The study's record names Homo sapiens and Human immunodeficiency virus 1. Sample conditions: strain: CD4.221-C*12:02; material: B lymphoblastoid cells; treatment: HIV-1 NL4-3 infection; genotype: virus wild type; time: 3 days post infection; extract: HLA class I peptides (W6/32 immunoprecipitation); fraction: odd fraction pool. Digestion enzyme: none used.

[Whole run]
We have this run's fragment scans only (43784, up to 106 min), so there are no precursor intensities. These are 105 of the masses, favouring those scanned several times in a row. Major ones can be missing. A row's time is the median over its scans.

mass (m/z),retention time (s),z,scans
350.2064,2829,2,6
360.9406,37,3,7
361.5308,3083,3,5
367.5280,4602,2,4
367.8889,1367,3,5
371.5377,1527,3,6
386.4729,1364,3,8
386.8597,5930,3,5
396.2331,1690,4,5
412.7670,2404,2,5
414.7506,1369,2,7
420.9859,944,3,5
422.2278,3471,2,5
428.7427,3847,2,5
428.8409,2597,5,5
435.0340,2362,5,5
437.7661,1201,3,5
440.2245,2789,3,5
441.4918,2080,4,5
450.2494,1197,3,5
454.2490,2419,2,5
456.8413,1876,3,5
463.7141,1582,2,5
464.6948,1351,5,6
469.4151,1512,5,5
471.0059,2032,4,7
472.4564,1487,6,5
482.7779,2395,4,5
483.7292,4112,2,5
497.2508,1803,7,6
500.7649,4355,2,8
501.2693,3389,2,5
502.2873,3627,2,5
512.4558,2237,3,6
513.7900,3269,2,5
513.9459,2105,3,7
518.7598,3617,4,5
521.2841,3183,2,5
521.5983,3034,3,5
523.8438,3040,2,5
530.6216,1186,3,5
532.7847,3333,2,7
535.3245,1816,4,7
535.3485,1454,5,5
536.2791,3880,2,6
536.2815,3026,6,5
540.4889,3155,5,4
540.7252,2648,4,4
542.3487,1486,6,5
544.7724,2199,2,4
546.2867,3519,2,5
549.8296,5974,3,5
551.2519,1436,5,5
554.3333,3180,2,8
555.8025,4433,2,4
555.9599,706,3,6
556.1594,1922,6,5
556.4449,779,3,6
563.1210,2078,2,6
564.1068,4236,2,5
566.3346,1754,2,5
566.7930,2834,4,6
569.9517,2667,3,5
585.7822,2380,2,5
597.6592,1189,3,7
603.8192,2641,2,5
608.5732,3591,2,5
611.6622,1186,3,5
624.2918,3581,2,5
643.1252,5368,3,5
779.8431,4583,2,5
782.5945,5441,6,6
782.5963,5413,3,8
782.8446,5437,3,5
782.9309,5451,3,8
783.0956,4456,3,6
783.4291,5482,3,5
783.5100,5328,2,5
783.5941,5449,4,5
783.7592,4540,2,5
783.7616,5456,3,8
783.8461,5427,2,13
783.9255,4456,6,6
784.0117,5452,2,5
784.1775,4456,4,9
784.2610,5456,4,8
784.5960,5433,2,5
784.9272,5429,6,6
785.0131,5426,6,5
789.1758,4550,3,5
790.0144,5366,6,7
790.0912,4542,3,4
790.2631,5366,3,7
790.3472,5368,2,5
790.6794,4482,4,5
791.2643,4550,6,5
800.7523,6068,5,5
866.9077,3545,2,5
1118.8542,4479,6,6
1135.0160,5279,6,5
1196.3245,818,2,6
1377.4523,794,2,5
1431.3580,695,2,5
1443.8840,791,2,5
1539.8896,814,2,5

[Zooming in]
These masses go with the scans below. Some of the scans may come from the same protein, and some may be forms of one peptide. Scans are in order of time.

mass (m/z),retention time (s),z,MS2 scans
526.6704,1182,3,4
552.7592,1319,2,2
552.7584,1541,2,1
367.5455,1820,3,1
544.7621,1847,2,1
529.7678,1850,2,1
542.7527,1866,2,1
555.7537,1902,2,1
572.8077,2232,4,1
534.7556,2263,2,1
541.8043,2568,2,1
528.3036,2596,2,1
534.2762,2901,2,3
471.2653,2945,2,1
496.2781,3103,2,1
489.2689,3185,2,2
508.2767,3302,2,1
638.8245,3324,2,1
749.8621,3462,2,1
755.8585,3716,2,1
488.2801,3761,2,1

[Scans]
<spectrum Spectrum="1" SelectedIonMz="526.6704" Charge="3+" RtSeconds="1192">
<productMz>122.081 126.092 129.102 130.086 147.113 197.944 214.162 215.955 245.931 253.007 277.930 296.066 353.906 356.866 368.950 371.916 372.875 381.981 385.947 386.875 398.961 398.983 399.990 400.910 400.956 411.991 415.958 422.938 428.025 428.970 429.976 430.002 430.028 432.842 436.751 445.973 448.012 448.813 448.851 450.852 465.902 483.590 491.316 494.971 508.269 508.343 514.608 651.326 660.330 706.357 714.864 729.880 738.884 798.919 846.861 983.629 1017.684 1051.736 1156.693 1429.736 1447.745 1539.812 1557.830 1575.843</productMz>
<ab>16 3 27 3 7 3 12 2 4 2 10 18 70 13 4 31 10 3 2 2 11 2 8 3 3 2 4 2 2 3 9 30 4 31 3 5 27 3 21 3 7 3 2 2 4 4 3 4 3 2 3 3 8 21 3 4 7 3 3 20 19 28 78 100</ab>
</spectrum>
Ranked matches: no reliable match

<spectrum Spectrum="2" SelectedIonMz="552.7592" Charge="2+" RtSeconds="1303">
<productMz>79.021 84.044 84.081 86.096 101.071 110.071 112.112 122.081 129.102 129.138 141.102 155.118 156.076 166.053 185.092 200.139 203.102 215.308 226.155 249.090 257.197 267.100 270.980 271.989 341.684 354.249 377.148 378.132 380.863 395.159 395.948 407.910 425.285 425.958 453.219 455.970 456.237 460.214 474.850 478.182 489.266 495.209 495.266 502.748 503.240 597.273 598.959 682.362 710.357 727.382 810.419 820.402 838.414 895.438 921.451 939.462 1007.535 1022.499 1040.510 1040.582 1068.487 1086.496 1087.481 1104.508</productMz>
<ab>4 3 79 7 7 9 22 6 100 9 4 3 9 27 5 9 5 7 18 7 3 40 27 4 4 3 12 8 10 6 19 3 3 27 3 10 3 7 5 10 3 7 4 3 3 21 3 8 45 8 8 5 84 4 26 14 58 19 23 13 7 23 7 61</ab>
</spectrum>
Ranked matches:
  STRDHLQTM[Oxidation] - 0.99
Annotated peaks: imm. Q-NH3 at 84.044, imm. L/I at 86.096, imm. Q at 101.071, imm. H at 110.071, y1+ at 166.053, y2-CH4SO+ at 203.102, y2-H2O+ at 249.090, y2+ at 267.100, y3-H2O+ at 377.148, y3-NH3+ at 378.132, y3+ at 395.159, b4+ at 460.214, b5+ at 597.273, a6+ at 682.362, b6+ at 710.357, a7+ at 810.419, b7-H2O+ at 820.402, b7+ at 838.414, b8-H2O+ at 921.451, b8+ at 939.462, p+ at 1104.508

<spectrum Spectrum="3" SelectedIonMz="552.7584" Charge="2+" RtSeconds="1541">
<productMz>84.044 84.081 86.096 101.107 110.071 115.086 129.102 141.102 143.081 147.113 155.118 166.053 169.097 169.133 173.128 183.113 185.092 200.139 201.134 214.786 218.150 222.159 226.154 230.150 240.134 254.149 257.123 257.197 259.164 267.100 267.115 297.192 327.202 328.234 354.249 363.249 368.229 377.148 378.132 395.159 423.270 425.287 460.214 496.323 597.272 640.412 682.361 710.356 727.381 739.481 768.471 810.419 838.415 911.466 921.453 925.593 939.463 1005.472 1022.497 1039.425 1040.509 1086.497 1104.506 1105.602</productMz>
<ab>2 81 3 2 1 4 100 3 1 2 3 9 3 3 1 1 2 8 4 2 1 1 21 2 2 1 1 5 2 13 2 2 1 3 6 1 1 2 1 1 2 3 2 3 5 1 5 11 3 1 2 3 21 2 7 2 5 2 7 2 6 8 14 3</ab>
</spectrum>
The same precursor as scan 2, but 4 min later. Shared peaks include that scan's b4+, b5+, b6+, b7+, b8+, y1+, y2+ and y3+.
Ranked matches:
  STRDHLQTM[Oxidation] - 0.99
Annotated peaks: imm. Q-NH3 at 84.044, imm. L/I at 86.096, imm. H at 110.071, y1+ at 166.053, y2+ at 267.100, y3-H2O+ at 377.148, y3-NH3+ at 378.132, y3+ at 395.159, b4+ at 460.214, b5+ at 597.272, a6+ at 682.361, b6+ at 710.356, a7+ at 810.419, b7+ at 838.415, a8+ at 911.466, b8-H2O+ at 921.453, b8+ at 939.463, p+ at 1104.506

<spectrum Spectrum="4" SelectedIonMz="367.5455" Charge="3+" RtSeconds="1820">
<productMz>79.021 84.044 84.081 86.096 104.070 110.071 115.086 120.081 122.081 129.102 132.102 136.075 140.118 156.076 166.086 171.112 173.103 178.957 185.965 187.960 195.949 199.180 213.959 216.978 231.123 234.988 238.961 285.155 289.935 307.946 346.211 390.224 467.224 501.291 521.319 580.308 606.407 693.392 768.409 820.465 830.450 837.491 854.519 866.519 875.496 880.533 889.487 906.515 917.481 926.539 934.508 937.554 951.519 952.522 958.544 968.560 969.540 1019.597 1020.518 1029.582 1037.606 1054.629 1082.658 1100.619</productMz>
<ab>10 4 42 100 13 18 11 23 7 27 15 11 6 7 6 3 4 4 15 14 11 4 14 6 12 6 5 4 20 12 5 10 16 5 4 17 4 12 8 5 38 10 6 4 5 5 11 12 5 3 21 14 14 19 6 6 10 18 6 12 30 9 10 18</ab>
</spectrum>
Ranked matches:
  AAKHLIERY - 0.99
Annotated peaks: imm. E-H2O at 84.044, imm. K-NH3 at 84.081, imm. L/I at 86.096, imm. H at 110.071, a2+ at 115.086, imm. Y at 136.075, b4-H2O+ at 390.224, y3+ at 467.224, b5+ at 521.319, y4+ at 580.308, y5+ at 693.392, y6+ at 830.450, y7+ at 958.544, y8+ at 1029.582, p+ at 1100.619

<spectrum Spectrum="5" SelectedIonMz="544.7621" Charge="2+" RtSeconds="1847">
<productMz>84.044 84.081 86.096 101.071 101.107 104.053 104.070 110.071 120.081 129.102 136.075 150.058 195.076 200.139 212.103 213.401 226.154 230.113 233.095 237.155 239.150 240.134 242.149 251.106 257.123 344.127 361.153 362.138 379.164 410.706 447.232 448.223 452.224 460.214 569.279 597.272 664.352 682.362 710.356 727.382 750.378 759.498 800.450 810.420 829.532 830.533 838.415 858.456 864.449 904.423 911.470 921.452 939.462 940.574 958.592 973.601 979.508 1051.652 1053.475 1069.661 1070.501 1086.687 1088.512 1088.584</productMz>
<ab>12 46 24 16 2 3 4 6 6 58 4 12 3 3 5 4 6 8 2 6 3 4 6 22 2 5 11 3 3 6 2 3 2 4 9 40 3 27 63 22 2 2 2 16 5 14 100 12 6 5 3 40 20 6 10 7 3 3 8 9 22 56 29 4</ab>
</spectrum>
Compared with scan 3, this peptide measures about 15.99 Da lighter. Shared peaks include that scan's b4+, b5+, b6+, b7+ and b8+. Shifted by that mass: scan 3's y1+ to 150.058, y2+ to 251.106, y3+ to 379.164.
Ranked matches:
  STRDHLQTM - 0.99
Annotated peaks: imm. Q-NH3 at 84.044, imm. L/I at 86.096, imm. Q at 101.071, imm. M at 104.053, imm. H at 110.071, y1+ at 150.058, internal-QT-H2O at 212.103, internal-QT at 230.113, y2-H2O+ at 233.095, internal-LQ at 242.149, y2+ at 251.106, y3-H2O+ at 361.153, y3-NH3+ at 362.138, y3+ at 379.164, b7-H2O++ at 410.706, b4+ at 460.214, a5+ at 569.279, b5+ at 597.272, a6+ at 682.362, b6+ at 710.356, a7+ at 810.420, b7+ at 838.415, a8+ at 911.470, b8-H2O+ at 921.452, b8+ at 939.462, p+ at 1088.512

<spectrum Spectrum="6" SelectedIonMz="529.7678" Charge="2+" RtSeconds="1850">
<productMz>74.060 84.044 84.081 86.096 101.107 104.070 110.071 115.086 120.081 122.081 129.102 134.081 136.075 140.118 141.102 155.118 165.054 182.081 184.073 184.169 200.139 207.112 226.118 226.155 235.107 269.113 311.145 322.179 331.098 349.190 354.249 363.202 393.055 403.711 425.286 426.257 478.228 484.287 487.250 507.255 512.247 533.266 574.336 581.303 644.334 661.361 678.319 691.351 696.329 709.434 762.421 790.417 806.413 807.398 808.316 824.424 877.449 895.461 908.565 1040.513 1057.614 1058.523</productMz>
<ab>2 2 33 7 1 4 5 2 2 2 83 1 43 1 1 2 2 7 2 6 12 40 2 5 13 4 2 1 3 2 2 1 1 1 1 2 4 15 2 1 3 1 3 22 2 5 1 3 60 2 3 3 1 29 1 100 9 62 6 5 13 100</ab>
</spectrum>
Ranked matches:
  YAKDGRVSY - 0.99
Annotated peaks: imm. K-NH3 at 84.081, imm. K at 101.107, imm. Y at 136.075, y1+ at 182.081, internal-AK at 200.139, a2+ at 207.112, b2+ at 235.107, y2+ at 269.113, b3+ at 363.202, y7-H2O++ at 403.711, b4+ at 478.228, y4-NH3+ at 507.255, y5+ at 581.303, y6-H2O+ at 678.319, b6+ at 691.351, y6+ at 696.329, a7+ at 762.421, b7+ at 790.417, y7-H2O+ at 806.413, y7-NH3+ at 807.398, y7+ at 824.424, b8+ at 877.449, y8+ at 895.461, p+ at 1058.523

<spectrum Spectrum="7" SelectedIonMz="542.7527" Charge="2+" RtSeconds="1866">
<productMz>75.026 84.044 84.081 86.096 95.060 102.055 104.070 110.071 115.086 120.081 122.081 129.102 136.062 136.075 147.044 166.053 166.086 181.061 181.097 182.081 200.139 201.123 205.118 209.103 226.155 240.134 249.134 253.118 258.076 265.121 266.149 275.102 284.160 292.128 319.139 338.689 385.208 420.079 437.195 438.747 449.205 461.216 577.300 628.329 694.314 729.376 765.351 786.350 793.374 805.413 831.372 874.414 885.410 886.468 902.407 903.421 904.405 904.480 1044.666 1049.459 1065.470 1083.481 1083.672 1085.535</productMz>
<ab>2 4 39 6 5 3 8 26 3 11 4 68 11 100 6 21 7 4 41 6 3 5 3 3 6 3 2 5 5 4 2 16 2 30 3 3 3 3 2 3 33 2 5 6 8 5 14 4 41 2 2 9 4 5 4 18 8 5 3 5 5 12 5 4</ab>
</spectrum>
Ranked matches:
  YQSEKPSVM[Oxidation] - 0.99
Annotated peaks: imm. E-H2O at 84.044, imm. K-NH3 at 84.081, imm. E at 102.055, imm. Y at 136.075, y1+ at 166.053, y2-CH4SO+ at 201.123, internal-KP at 226.155, y2+ at 265.121, internal-PSV-H2O at 266.149, b2-NH3+ at 275.102, internal-PSV at 284.160, b2+ at 292.128, y4-CH4SO+ at 385.208, y4+ at 449.205, y8++ at 461.216, y5+ at 577.300, y7-CH4SO+ at 729.376, y7+ at 793.374, y8-H2O+ at 903.421, y8-NH3+ at 904.405

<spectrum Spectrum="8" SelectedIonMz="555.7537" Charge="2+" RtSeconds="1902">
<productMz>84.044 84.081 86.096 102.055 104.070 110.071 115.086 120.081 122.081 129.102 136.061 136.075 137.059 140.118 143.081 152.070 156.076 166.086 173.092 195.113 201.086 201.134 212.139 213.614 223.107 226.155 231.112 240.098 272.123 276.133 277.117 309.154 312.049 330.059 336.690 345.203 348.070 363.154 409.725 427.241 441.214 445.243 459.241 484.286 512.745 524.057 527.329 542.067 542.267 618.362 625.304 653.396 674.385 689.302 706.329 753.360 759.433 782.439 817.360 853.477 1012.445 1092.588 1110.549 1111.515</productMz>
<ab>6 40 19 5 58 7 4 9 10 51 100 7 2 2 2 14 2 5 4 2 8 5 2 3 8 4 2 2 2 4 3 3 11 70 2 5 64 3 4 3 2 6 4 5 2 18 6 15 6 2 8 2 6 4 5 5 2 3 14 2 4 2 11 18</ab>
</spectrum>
Ranked matches:
  AARQDM[Oxidation]QQF - 0.90
Annotated peaks: imm. Q-NH3 at 84.044, a2+ at 115.086, imm. F at 120.081, b2+ at 143.081, y1+ at 166.086, y2-H2O+ at 276.133, y2-NH3+ at 277.117, b4+ at 427.241, b5+ at 542.267, b6-CH4SO+ at 625.304, b6+ at 689.302, b7-CH4SO+ at 753.360, b7+ at 817.360

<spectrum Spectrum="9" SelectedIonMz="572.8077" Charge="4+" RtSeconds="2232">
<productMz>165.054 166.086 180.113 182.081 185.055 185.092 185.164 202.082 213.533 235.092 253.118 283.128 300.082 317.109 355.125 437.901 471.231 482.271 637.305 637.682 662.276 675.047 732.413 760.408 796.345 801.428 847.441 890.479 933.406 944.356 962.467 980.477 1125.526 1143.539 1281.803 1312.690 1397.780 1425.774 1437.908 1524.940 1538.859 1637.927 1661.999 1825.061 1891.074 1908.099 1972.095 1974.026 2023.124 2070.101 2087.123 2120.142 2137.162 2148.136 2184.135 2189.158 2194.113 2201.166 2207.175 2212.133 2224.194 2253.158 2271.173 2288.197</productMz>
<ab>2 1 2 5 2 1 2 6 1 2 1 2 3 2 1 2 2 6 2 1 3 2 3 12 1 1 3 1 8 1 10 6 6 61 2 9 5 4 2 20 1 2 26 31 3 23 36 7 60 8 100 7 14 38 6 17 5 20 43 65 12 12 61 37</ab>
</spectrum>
Ranked matches:
  SNDM[Oxidation]YHSRALQVVRARKQI - 0.90
Annotated peaks: b2-NH3+ at 185.055, b2+ at 202.082, b3-NH3+ at 300.082, b3+ at 317.109, y11+ at 1281.803, y12+ at 1437.908, y13+ at 1524.940, y14+ at 1661.999, y15+ at 1825.061, y16-CH4SO+ at 1908.099, y16+ at 1972.095, y17-CH4SO+ at 2023.124, y17-NH3+ at 2070.101, y17+ at 2087.123, y18-CH4SO+ at 2137.162, y18-NH3+ at 2184.135, y18+ at 2201.166, p+ at 2288.197

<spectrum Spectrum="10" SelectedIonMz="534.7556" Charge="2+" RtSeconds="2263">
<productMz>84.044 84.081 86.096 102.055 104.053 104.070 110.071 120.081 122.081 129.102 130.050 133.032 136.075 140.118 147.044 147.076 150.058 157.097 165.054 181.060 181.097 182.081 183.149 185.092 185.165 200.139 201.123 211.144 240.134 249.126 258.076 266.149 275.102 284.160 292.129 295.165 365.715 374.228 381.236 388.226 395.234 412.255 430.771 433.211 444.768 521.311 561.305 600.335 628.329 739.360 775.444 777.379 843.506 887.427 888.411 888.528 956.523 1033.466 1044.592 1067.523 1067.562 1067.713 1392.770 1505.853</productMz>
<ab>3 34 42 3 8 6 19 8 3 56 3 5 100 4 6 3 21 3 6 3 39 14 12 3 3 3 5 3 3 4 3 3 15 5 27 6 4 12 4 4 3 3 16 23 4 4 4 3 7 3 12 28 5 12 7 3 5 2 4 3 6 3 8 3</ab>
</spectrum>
Against scan 7, this peptide measures about 15.99 Da lighter. The peaks in common include scan 7's b2+. Moved by the same mass: that scan's y1+ to 150.058, y2+ to 249.126, y4+ to 433.211, y5+ to 561.305, y7+ to 777.379.
Ranked matches:
  YQSEKPSVM - 0.99
Annotated peaks: imm. E-H2O at 84.044, imm. K-NH3 at 84.081, imm. E at 102.055, imm. M at 104.053, imm. Y at 136.075, y1+ at 150.058, y2+ at 249.126, internal-PSV-H2O at 266.149, b2-NH3+ at 275.102, internal-PSV at 284.160, b2+ at 292.129, internal-KPSV at 412.255, y4+ at 433.211, y5+ at 561.305, y7+ at 777.379, y8-H2O+ at 887.427, y8-NH3+ at 888.411

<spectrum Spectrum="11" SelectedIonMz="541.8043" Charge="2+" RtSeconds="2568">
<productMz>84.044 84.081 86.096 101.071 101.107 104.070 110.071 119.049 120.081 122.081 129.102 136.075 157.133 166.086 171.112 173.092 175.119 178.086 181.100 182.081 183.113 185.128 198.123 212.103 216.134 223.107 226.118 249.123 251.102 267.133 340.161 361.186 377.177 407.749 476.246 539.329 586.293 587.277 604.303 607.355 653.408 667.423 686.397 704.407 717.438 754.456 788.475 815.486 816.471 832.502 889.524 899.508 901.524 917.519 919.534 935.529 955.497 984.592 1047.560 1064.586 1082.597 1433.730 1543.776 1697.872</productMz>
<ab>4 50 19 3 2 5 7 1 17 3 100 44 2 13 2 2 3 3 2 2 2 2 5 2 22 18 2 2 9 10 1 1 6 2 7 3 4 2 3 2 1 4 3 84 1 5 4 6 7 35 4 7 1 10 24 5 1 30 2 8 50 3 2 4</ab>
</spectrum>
Ranked matches:
  YSKPRLATF - 0.99
Annotated peaks: imm. K-NH3 at 84.081, imm. L/I at 86.096, imm. K at 101.107, imm. F at 120.081, imm. Y at 136.075, internal-LA-CO at 157.133, y1+ at 166.086, internal-AT at 173.092, internal-LA at 185.128, internal-SK-H2O at 198.123, internal-SK at 216.134, a2+ at 223.107, y2-H2O+ at 249.123, b2+ at 251.102, y2+ at 267.133, b3-H2O+ at 361.186, y7-H2O++ at 407.749, b4+ at 476.246, internal-PRLAT at 539.329, y5+ at 607.355, y6-H2O+ at 686.397, y6+ at 704.407, a7+ at 788.475, b7+ at 816.471, y7+ at 832.502, a8+ at 889.524, b8-H2O+ at 899.508, y8-H2O+ at 901.524, b8+ at 917.519, y8+ at 919.534, p+ at 1082.597

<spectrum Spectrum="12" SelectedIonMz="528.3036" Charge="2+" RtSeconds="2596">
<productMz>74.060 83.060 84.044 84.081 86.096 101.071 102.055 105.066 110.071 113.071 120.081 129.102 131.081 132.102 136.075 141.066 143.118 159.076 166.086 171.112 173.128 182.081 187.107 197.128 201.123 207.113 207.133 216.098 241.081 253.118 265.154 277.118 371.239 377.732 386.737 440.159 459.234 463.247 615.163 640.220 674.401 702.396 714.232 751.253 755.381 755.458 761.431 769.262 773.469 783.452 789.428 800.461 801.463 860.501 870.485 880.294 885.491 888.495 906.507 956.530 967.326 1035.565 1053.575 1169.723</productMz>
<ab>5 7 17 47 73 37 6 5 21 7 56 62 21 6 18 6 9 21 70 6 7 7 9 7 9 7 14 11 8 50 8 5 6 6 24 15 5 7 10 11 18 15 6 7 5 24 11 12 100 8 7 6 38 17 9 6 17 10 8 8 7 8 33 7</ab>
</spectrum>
Ranked matches:
  VAHKLFNNL - 0.45
Annotated peaks: imm. K-NH3 at 84.081, imm. L/I at 86.096, imm. H at 110.071, imm. F at 120.081, y1+ at 132.102, a2+ at 143.118, b2+ at 171.112, y7+ at 885.491, b8-H2O+ at 906.507, y8+ at 956.530

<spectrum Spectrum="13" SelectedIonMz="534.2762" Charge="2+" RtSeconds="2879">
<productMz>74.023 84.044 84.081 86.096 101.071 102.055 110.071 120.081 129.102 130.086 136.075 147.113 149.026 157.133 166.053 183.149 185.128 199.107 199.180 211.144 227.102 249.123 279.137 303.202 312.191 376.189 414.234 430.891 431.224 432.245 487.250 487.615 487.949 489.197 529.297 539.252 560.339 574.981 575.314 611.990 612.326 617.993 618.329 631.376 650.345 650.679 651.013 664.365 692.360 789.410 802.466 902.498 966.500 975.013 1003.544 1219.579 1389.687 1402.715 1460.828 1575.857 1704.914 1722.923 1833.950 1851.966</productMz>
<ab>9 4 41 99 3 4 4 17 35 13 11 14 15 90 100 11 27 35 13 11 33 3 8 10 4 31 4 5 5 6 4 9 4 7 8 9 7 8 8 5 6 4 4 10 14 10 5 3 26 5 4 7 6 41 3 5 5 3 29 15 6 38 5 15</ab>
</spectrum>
Ranked matches:
  KSAEIYPIM[Oxidation] - 0.99
Annotated peaks: imm. E-H2O at 84.044, imm. K-NH3 at 84.081, imm. L/I at 86.096, imm. E at 102.055, imm. Y at 136.075, y1+ at 166.053, b2-NH3+ at 199.107, y2+ at 279.137, y3-CH4SO+ at 312.191, y3+ at 376.189, b5+ at 529.297, y4+ at 539.252, a6+ at 664.365, b6+ at 692.360, b7+ at 789.410, b8+ at 902.498

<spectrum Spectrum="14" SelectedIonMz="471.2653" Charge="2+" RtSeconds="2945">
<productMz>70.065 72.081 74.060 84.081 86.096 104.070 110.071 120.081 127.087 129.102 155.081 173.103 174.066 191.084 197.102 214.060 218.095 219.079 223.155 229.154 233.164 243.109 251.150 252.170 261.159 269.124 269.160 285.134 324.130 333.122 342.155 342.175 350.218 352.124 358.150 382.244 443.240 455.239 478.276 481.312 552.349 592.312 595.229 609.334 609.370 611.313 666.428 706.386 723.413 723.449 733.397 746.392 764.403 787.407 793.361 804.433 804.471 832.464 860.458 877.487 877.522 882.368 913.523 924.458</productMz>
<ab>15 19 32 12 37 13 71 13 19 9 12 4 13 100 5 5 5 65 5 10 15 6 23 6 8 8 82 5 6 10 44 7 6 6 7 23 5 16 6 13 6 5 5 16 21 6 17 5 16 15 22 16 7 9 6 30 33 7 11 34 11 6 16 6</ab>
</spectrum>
Ranked matches:
  M[Oxidation]AGPLRAPL - 0.90
Annotated peaks: imm. P at 70.065, imm. L/I at 86.096, b2-CH4SO+ at 155.081, a2+ at 191.084, b2+ at 219.079, y2+ at 229.154, y5-NH3+ at 552.349, y6+ at 666.428, y7+ at 723.449
Likely interfering peptide: M[Oxidation]ANGAVIHL/2 at m/z 471.25, with y2+ at 269.160, b3+ at 333.122, y3+ at 382.244, y4+ at 481.312, y6+ at 609.370, y7+ at 723.413

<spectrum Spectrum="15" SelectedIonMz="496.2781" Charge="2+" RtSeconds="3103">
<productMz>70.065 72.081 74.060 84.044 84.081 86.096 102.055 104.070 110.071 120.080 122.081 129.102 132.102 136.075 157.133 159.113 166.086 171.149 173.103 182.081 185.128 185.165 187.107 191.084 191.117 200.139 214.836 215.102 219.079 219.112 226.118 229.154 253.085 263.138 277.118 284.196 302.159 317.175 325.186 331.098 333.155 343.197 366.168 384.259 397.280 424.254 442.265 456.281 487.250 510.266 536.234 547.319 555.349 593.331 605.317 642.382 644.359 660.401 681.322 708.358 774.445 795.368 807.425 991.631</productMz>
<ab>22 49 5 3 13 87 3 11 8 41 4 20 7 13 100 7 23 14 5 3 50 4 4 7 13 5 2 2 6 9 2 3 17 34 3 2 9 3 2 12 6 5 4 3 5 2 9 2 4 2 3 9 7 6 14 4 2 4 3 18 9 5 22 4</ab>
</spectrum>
Ranked matches:
  AIVDKVLSM[Oxidation] - 0.99
Annotated peaks: imm. V at 72.081, imm. K-NH3 at 84.081, imm. L/I at 86.096, y1-CH4SO+ at 102.055, a2+ at 157.133, b2+ at 185.128, internal-VD-CO at 187.107, internal-VD at 215.102, y2+ at 253.085, b3+ at 284.196, internal-VDK at 343.197, y3+ at 366.168, internal-VDKV at 442.265, internal-IVDK at 456.281, y5+ at 593.331, y6-CH4SO+ at 644.359, y6+ at 708.358, y7+ at 807.425
Likely interfering peptide: FANLGRTTL/2 at m/z 496.78, with y1+ at 132.102, b2+ at 219.112, b3+ at 333.155, y5+ at 547.319, y6+ at 660.401, y7+ at 774.445

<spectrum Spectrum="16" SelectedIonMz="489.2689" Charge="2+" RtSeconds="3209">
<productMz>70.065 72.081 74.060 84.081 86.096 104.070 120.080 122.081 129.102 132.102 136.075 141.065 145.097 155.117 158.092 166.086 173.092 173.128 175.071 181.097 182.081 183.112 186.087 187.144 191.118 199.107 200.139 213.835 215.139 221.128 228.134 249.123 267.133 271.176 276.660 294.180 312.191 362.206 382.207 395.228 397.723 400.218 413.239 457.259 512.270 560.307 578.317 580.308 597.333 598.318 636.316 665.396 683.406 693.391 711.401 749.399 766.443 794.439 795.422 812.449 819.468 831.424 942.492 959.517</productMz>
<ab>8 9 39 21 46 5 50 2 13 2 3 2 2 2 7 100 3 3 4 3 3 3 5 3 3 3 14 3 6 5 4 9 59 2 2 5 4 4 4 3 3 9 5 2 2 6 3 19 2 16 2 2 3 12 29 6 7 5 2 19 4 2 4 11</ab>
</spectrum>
Ranked matches:
  KAAEPTLTF - 0.99
Annotated peaks: imm. P at 70.065, imm. T at 74.060, imm. K-NH3 at 84.081, imm. L/I at 86.096, imm. F at 120.080, y1+ at 166.086, internal-PT-H2O at 181.097, b2-NH3+ at 183.112, internal-TL-CO at 187.144, internal-PT at 199.107, b2+ at 200.139, internal-TL at 215.139, y2-H2O+ at 249.123, y2+ at 267.133, b3+ at 271.176, internal-PTL-H2O at 294.180, internal-PTL at 312.191, y3-H2O+ at 362.206, b4-H2O+ at 382.207, b8-H2O++ at 397.723, b4+ at 400.218, internal-PTLT at 413.239, y5-H2O+ at 560.307, y5+ at 578.317, b6-H2O+ at 580.308, b6+ at 598.318, a7+ at 683.406, b7-H2O+ at 693.391, b7+ at 711.401, b8-H2O+ at 794.439, b8-NH3+ at 795.422, b8+ at 812.449, y8-H2O+ at 831.424

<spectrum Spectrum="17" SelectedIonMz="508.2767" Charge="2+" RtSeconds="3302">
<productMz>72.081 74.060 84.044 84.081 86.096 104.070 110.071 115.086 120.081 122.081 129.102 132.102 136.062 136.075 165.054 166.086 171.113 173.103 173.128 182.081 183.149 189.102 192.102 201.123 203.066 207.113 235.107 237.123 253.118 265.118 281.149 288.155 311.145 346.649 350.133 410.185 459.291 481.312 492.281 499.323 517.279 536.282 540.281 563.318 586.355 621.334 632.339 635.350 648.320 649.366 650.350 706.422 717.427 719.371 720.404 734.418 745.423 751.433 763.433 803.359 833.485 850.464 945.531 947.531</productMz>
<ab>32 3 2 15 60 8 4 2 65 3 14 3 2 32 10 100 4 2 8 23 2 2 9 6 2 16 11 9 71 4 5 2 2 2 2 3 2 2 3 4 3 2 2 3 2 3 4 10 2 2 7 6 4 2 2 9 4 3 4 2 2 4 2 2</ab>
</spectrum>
Ranked matches:
  YTKVASISF - 0.99
Annotated peaks: imm. V at 72.081, imm. T at 74.060, imm. K-NH3 at 84.081, imm. L/I at 86.096, imm. F at 120.081, imm. Y at 136.075, y1+ at 166.086, internal-VA at 171.113, internal-SI-CO at 173.128, internal-SI at 201.123, y2-H2O+ at 235.107, a2+ at 237.123, y2+ at 253.118, b2+ at 265.118, internal-SIS at 288.155, b4+ at 492.281, b5+ at 563.318, b6-H2O+ at 632.339, b6+ at 650.350, b7-H2O+ at 745.423, y7+ at 751.433, b7+ at 763.433, b8+ at 850.464

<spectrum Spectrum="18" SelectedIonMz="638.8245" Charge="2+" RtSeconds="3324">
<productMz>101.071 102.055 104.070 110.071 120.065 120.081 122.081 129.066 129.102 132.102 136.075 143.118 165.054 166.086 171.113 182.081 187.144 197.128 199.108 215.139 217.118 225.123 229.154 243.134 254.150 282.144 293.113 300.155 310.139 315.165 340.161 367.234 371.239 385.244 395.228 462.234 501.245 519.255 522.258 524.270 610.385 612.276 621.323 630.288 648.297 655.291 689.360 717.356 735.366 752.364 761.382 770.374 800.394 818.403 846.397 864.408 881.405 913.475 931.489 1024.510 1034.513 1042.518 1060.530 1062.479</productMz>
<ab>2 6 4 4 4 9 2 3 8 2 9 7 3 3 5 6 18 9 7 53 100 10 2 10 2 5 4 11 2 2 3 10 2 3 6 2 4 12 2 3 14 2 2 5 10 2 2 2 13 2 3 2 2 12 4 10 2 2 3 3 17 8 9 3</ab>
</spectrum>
Ranked matches:
  EIGLEGKGFEPT - 0.98
Annotated peaks: a1+ at 102.055, y1+ at 120.065, imm. F at 120.081, internal-IG-CO at 143.118, internal-IG at 171.113, y2-H2O+ at 199.108, a2+ at 215.139, y2+ at 217.118, b2-H2O+ at 225.123, b2+ at 243.134, b3-H2O+ at 282.144, b3+ at 300.155, internal-EGK at 315.165, b4-H2O+ at 395.228, internal-KGFE at 462.234, b10-NH3++ at 522.258, b5-H2O+ at 524.270, y7-H2O+ at 717.356, y7+ at 735.366, y8-H2O+ at 846.397, y8+ at 864.408, b9-H2O+ at 913.475, b9+ at 931.489, y10+ at 1034.513, b10-H2O+ at 1042.518, b10+ at 1060.530

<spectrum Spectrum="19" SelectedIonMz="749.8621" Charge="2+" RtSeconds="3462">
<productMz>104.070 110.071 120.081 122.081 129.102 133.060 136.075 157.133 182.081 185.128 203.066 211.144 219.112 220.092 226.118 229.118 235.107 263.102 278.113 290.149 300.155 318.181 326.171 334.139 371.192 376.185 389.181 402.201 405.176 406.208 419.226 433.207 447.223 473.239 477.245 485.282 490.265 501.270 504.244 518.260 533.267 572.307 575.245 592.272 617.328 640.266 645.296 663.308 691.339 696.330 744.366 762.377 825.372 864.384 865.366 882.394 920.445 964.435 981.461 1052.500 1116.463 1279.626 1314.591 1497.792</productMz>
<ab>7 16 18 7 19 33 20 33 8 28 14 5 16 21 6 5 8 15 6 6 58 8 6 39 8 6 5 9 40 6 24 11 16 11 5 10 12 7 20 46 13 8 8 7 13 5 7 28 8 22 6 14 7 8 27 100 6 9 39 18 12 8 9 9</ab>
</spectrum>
Ranked matches:
  ALDFAVGEYNKASN - 0.99
Annotated peaks: imm. F at 120.081, y1+ at 133.060, imm. Y at 136.075, a2+ at 157.133, b2+ at 185.128, y2-NH3+ at 203.066, internal-FA at 219.112, y2+ at 220.092, internal-LD at 229.118, internal-DF-CO at 235.107, internal-DF at 263.102, internal-YN at 278.113, b3+ at 300.155, internal-FAV at 318.181, internal-DFA at 334.139, internal-LDF at 376.185, y4-NH3+ at 402.201, internal-YNK at 406.208, y4+ at 419.226, internal-DFAV at 433.207, b4+ at 447.223, internal-YNKA at 477.245, a5+ at 490.265, b5+ at 518.260, y5+ at 533.267, b6+ at 617.328, y6+ at 696.330, y7+ at 825.372, y8-H2O+ at 864.384, y8-NH3+ at 865.366, y8+ at 882.394, y9-NH3+ at 964.435, y9+ at 981.461, y10+ at 1052.500, b12+ at 1279.626, y12+ at 1314.591

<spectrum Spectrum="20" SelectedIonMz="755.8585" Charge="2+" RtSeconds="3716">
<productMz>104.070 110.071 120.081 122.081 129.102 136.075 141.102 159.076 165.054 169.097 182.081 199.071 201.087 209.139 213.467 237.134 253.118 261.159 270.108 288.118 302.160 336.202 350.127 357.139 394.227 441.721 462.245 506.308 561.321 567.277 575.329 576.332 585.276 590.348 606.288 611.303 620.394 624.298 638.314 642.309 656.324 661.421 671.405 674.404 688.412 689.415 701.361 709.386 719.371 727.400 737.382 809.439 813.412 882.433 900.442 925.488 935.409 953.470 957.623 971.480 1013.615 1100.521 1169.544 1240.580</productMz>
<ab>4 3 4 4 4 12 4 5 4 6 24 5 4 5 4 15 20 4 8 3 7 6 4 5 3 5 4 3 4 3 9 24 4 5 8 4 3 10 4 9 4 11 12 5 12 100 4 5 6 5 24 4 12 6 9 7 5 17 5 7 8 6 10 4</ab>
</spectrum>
Ranked matches:
  APPPYSSISAESAAY - 0.99
Annotated peaks: imm. Y at 136.075, a2+ at 141.102, b2+ at 169.097, y1+ at 182.081, y2+ at 253.118, internal-SAE-H2O at 270.108, internal-SAE at 288.118, b8+ at 813.412, b9-H2O+ at 882.433, b9+ at 900.442, b10-H2O+ at 953.470, b10+ at 971.480, b11+ at 1100.521, b12-H2O+ at 1169.544, b13-H2O+ at 1240.580

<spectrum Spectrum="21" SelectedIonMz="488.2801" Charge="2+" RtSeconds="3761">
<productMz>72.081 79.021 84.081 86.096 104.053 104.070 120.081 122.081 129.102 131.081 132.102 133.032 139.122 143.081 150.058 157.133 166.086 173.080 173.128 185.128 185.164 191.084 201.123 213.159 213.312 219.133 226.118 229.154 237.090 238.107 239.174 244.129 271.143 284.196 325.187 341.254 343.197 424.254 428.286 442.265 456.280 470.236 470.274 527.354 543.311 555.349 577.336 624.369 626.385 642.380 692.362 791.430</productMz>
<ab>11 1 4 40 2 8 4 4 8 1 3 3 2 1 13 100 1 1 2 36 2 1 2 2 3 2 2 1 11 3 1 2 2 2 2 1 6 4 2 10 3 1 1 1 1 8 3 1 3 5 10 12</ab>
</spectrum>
Against scan 15, the neutral mass is about 16.00 Da lighter. Recurring here: scan 15's b2+ and b3+. Shifted by that mass: scan 15's y2+ to 237.090, y5+ to 577.336, y6+ to 692.362, y7+ to 791.430.
Ranked matches:
  AIVDKVLSM - 0.99
Annotated peaks: imm. V at 72.081, imm. K-NH3 at 84.081, imm. L/I at 86.096, imm. M at 104.053, y1+ at 150.058, a2+ at 157.133, internal-LS-CO at 173.128, b2+ at 185.128, internal-IV-CO at 185.164, internal-LS at 201.123, internal-IV at 213.159, y2+ at 237.090, internal-DK at 244.129, b3+ at 284.196, internal-KVL at 341.254, internal-VDK at 343.197, internal-KVLS at 428.286, internal-VDKV at 442.265, internal-IVDK at 456.280, y5+ at 577.336, b6+ at 626.385, y6+ at 692.362, y7+ at 791.430

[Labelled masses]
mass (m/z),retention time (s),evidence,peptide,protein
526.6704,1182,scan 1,not assigned,-
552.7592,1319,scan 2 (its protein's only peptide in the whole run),STRDHLQTM[Oxidation],CENPQ (rests on one peptide)
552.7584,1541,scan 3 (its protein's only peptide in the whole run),STRDHLQTM[Oxidation],CENPQ (rests on one peptide)
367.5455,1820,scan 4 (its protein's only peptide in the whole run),AAKHLIERY,UBE3A (rests on one peptide)
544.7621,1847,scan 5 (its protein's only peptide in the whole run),STRDHLQTM,CENPQ (rests on one peptide)
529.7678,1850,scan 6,YAKDGRVSY,POLRMT
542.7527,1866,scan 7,YQSEKPSVM[Oxidation],EYA3
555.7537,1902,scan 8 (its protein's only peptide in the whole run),AARQDM[Oxidation]QQF,GPC5 (rests on one peptide)
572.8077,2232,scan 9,SNDM[Oxidation]YHSRALQVVRARKQI,CST3
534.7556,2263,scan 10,YQSEKPSVM,EYA3
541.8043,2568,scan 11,YSKPRLATF,ATP5MG
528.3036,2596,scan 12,VAHKLFNNL (only a guess),"UQCRH (or a close relative), if the peptide is right"
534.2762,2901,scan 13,KSAEIYPIM[Oxidation],CASP1
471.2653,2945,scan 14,M[Oxidation]AGPLRAPL,CST3
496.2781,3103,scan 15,AIVDKVLSM[Oxidation],CHD8
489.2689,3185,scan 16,KAAEPTLTF,POLRMT
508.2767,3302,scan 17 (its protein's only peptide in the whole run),YTKVASISF,TMEM131 (rests on one peptide)
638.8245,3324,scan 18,EIGLEGKGFEPT,APOB
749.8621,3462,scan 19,ALDFAVGEYNKASN,CST3
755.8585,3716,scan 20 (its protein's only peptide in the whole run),APPPYSSISAESAAY,NDFIP1 (rests on one peptide)
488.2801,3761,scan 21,AIVDKVLSM,CHD8

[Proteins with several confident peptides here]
- Scans 6 and 16: 2 peptides of DNA-directed RNA polymerase, mitochondrial (POLRMT, O00411). These scans cover residues 378-386 and 633-641 of its 1230 residues.
- Scans 9, 14 and 19: 3 peptides of Cystatin-C (CST3, P01034). These scans cover residues 1-9 and 52-82 of its 146 residues.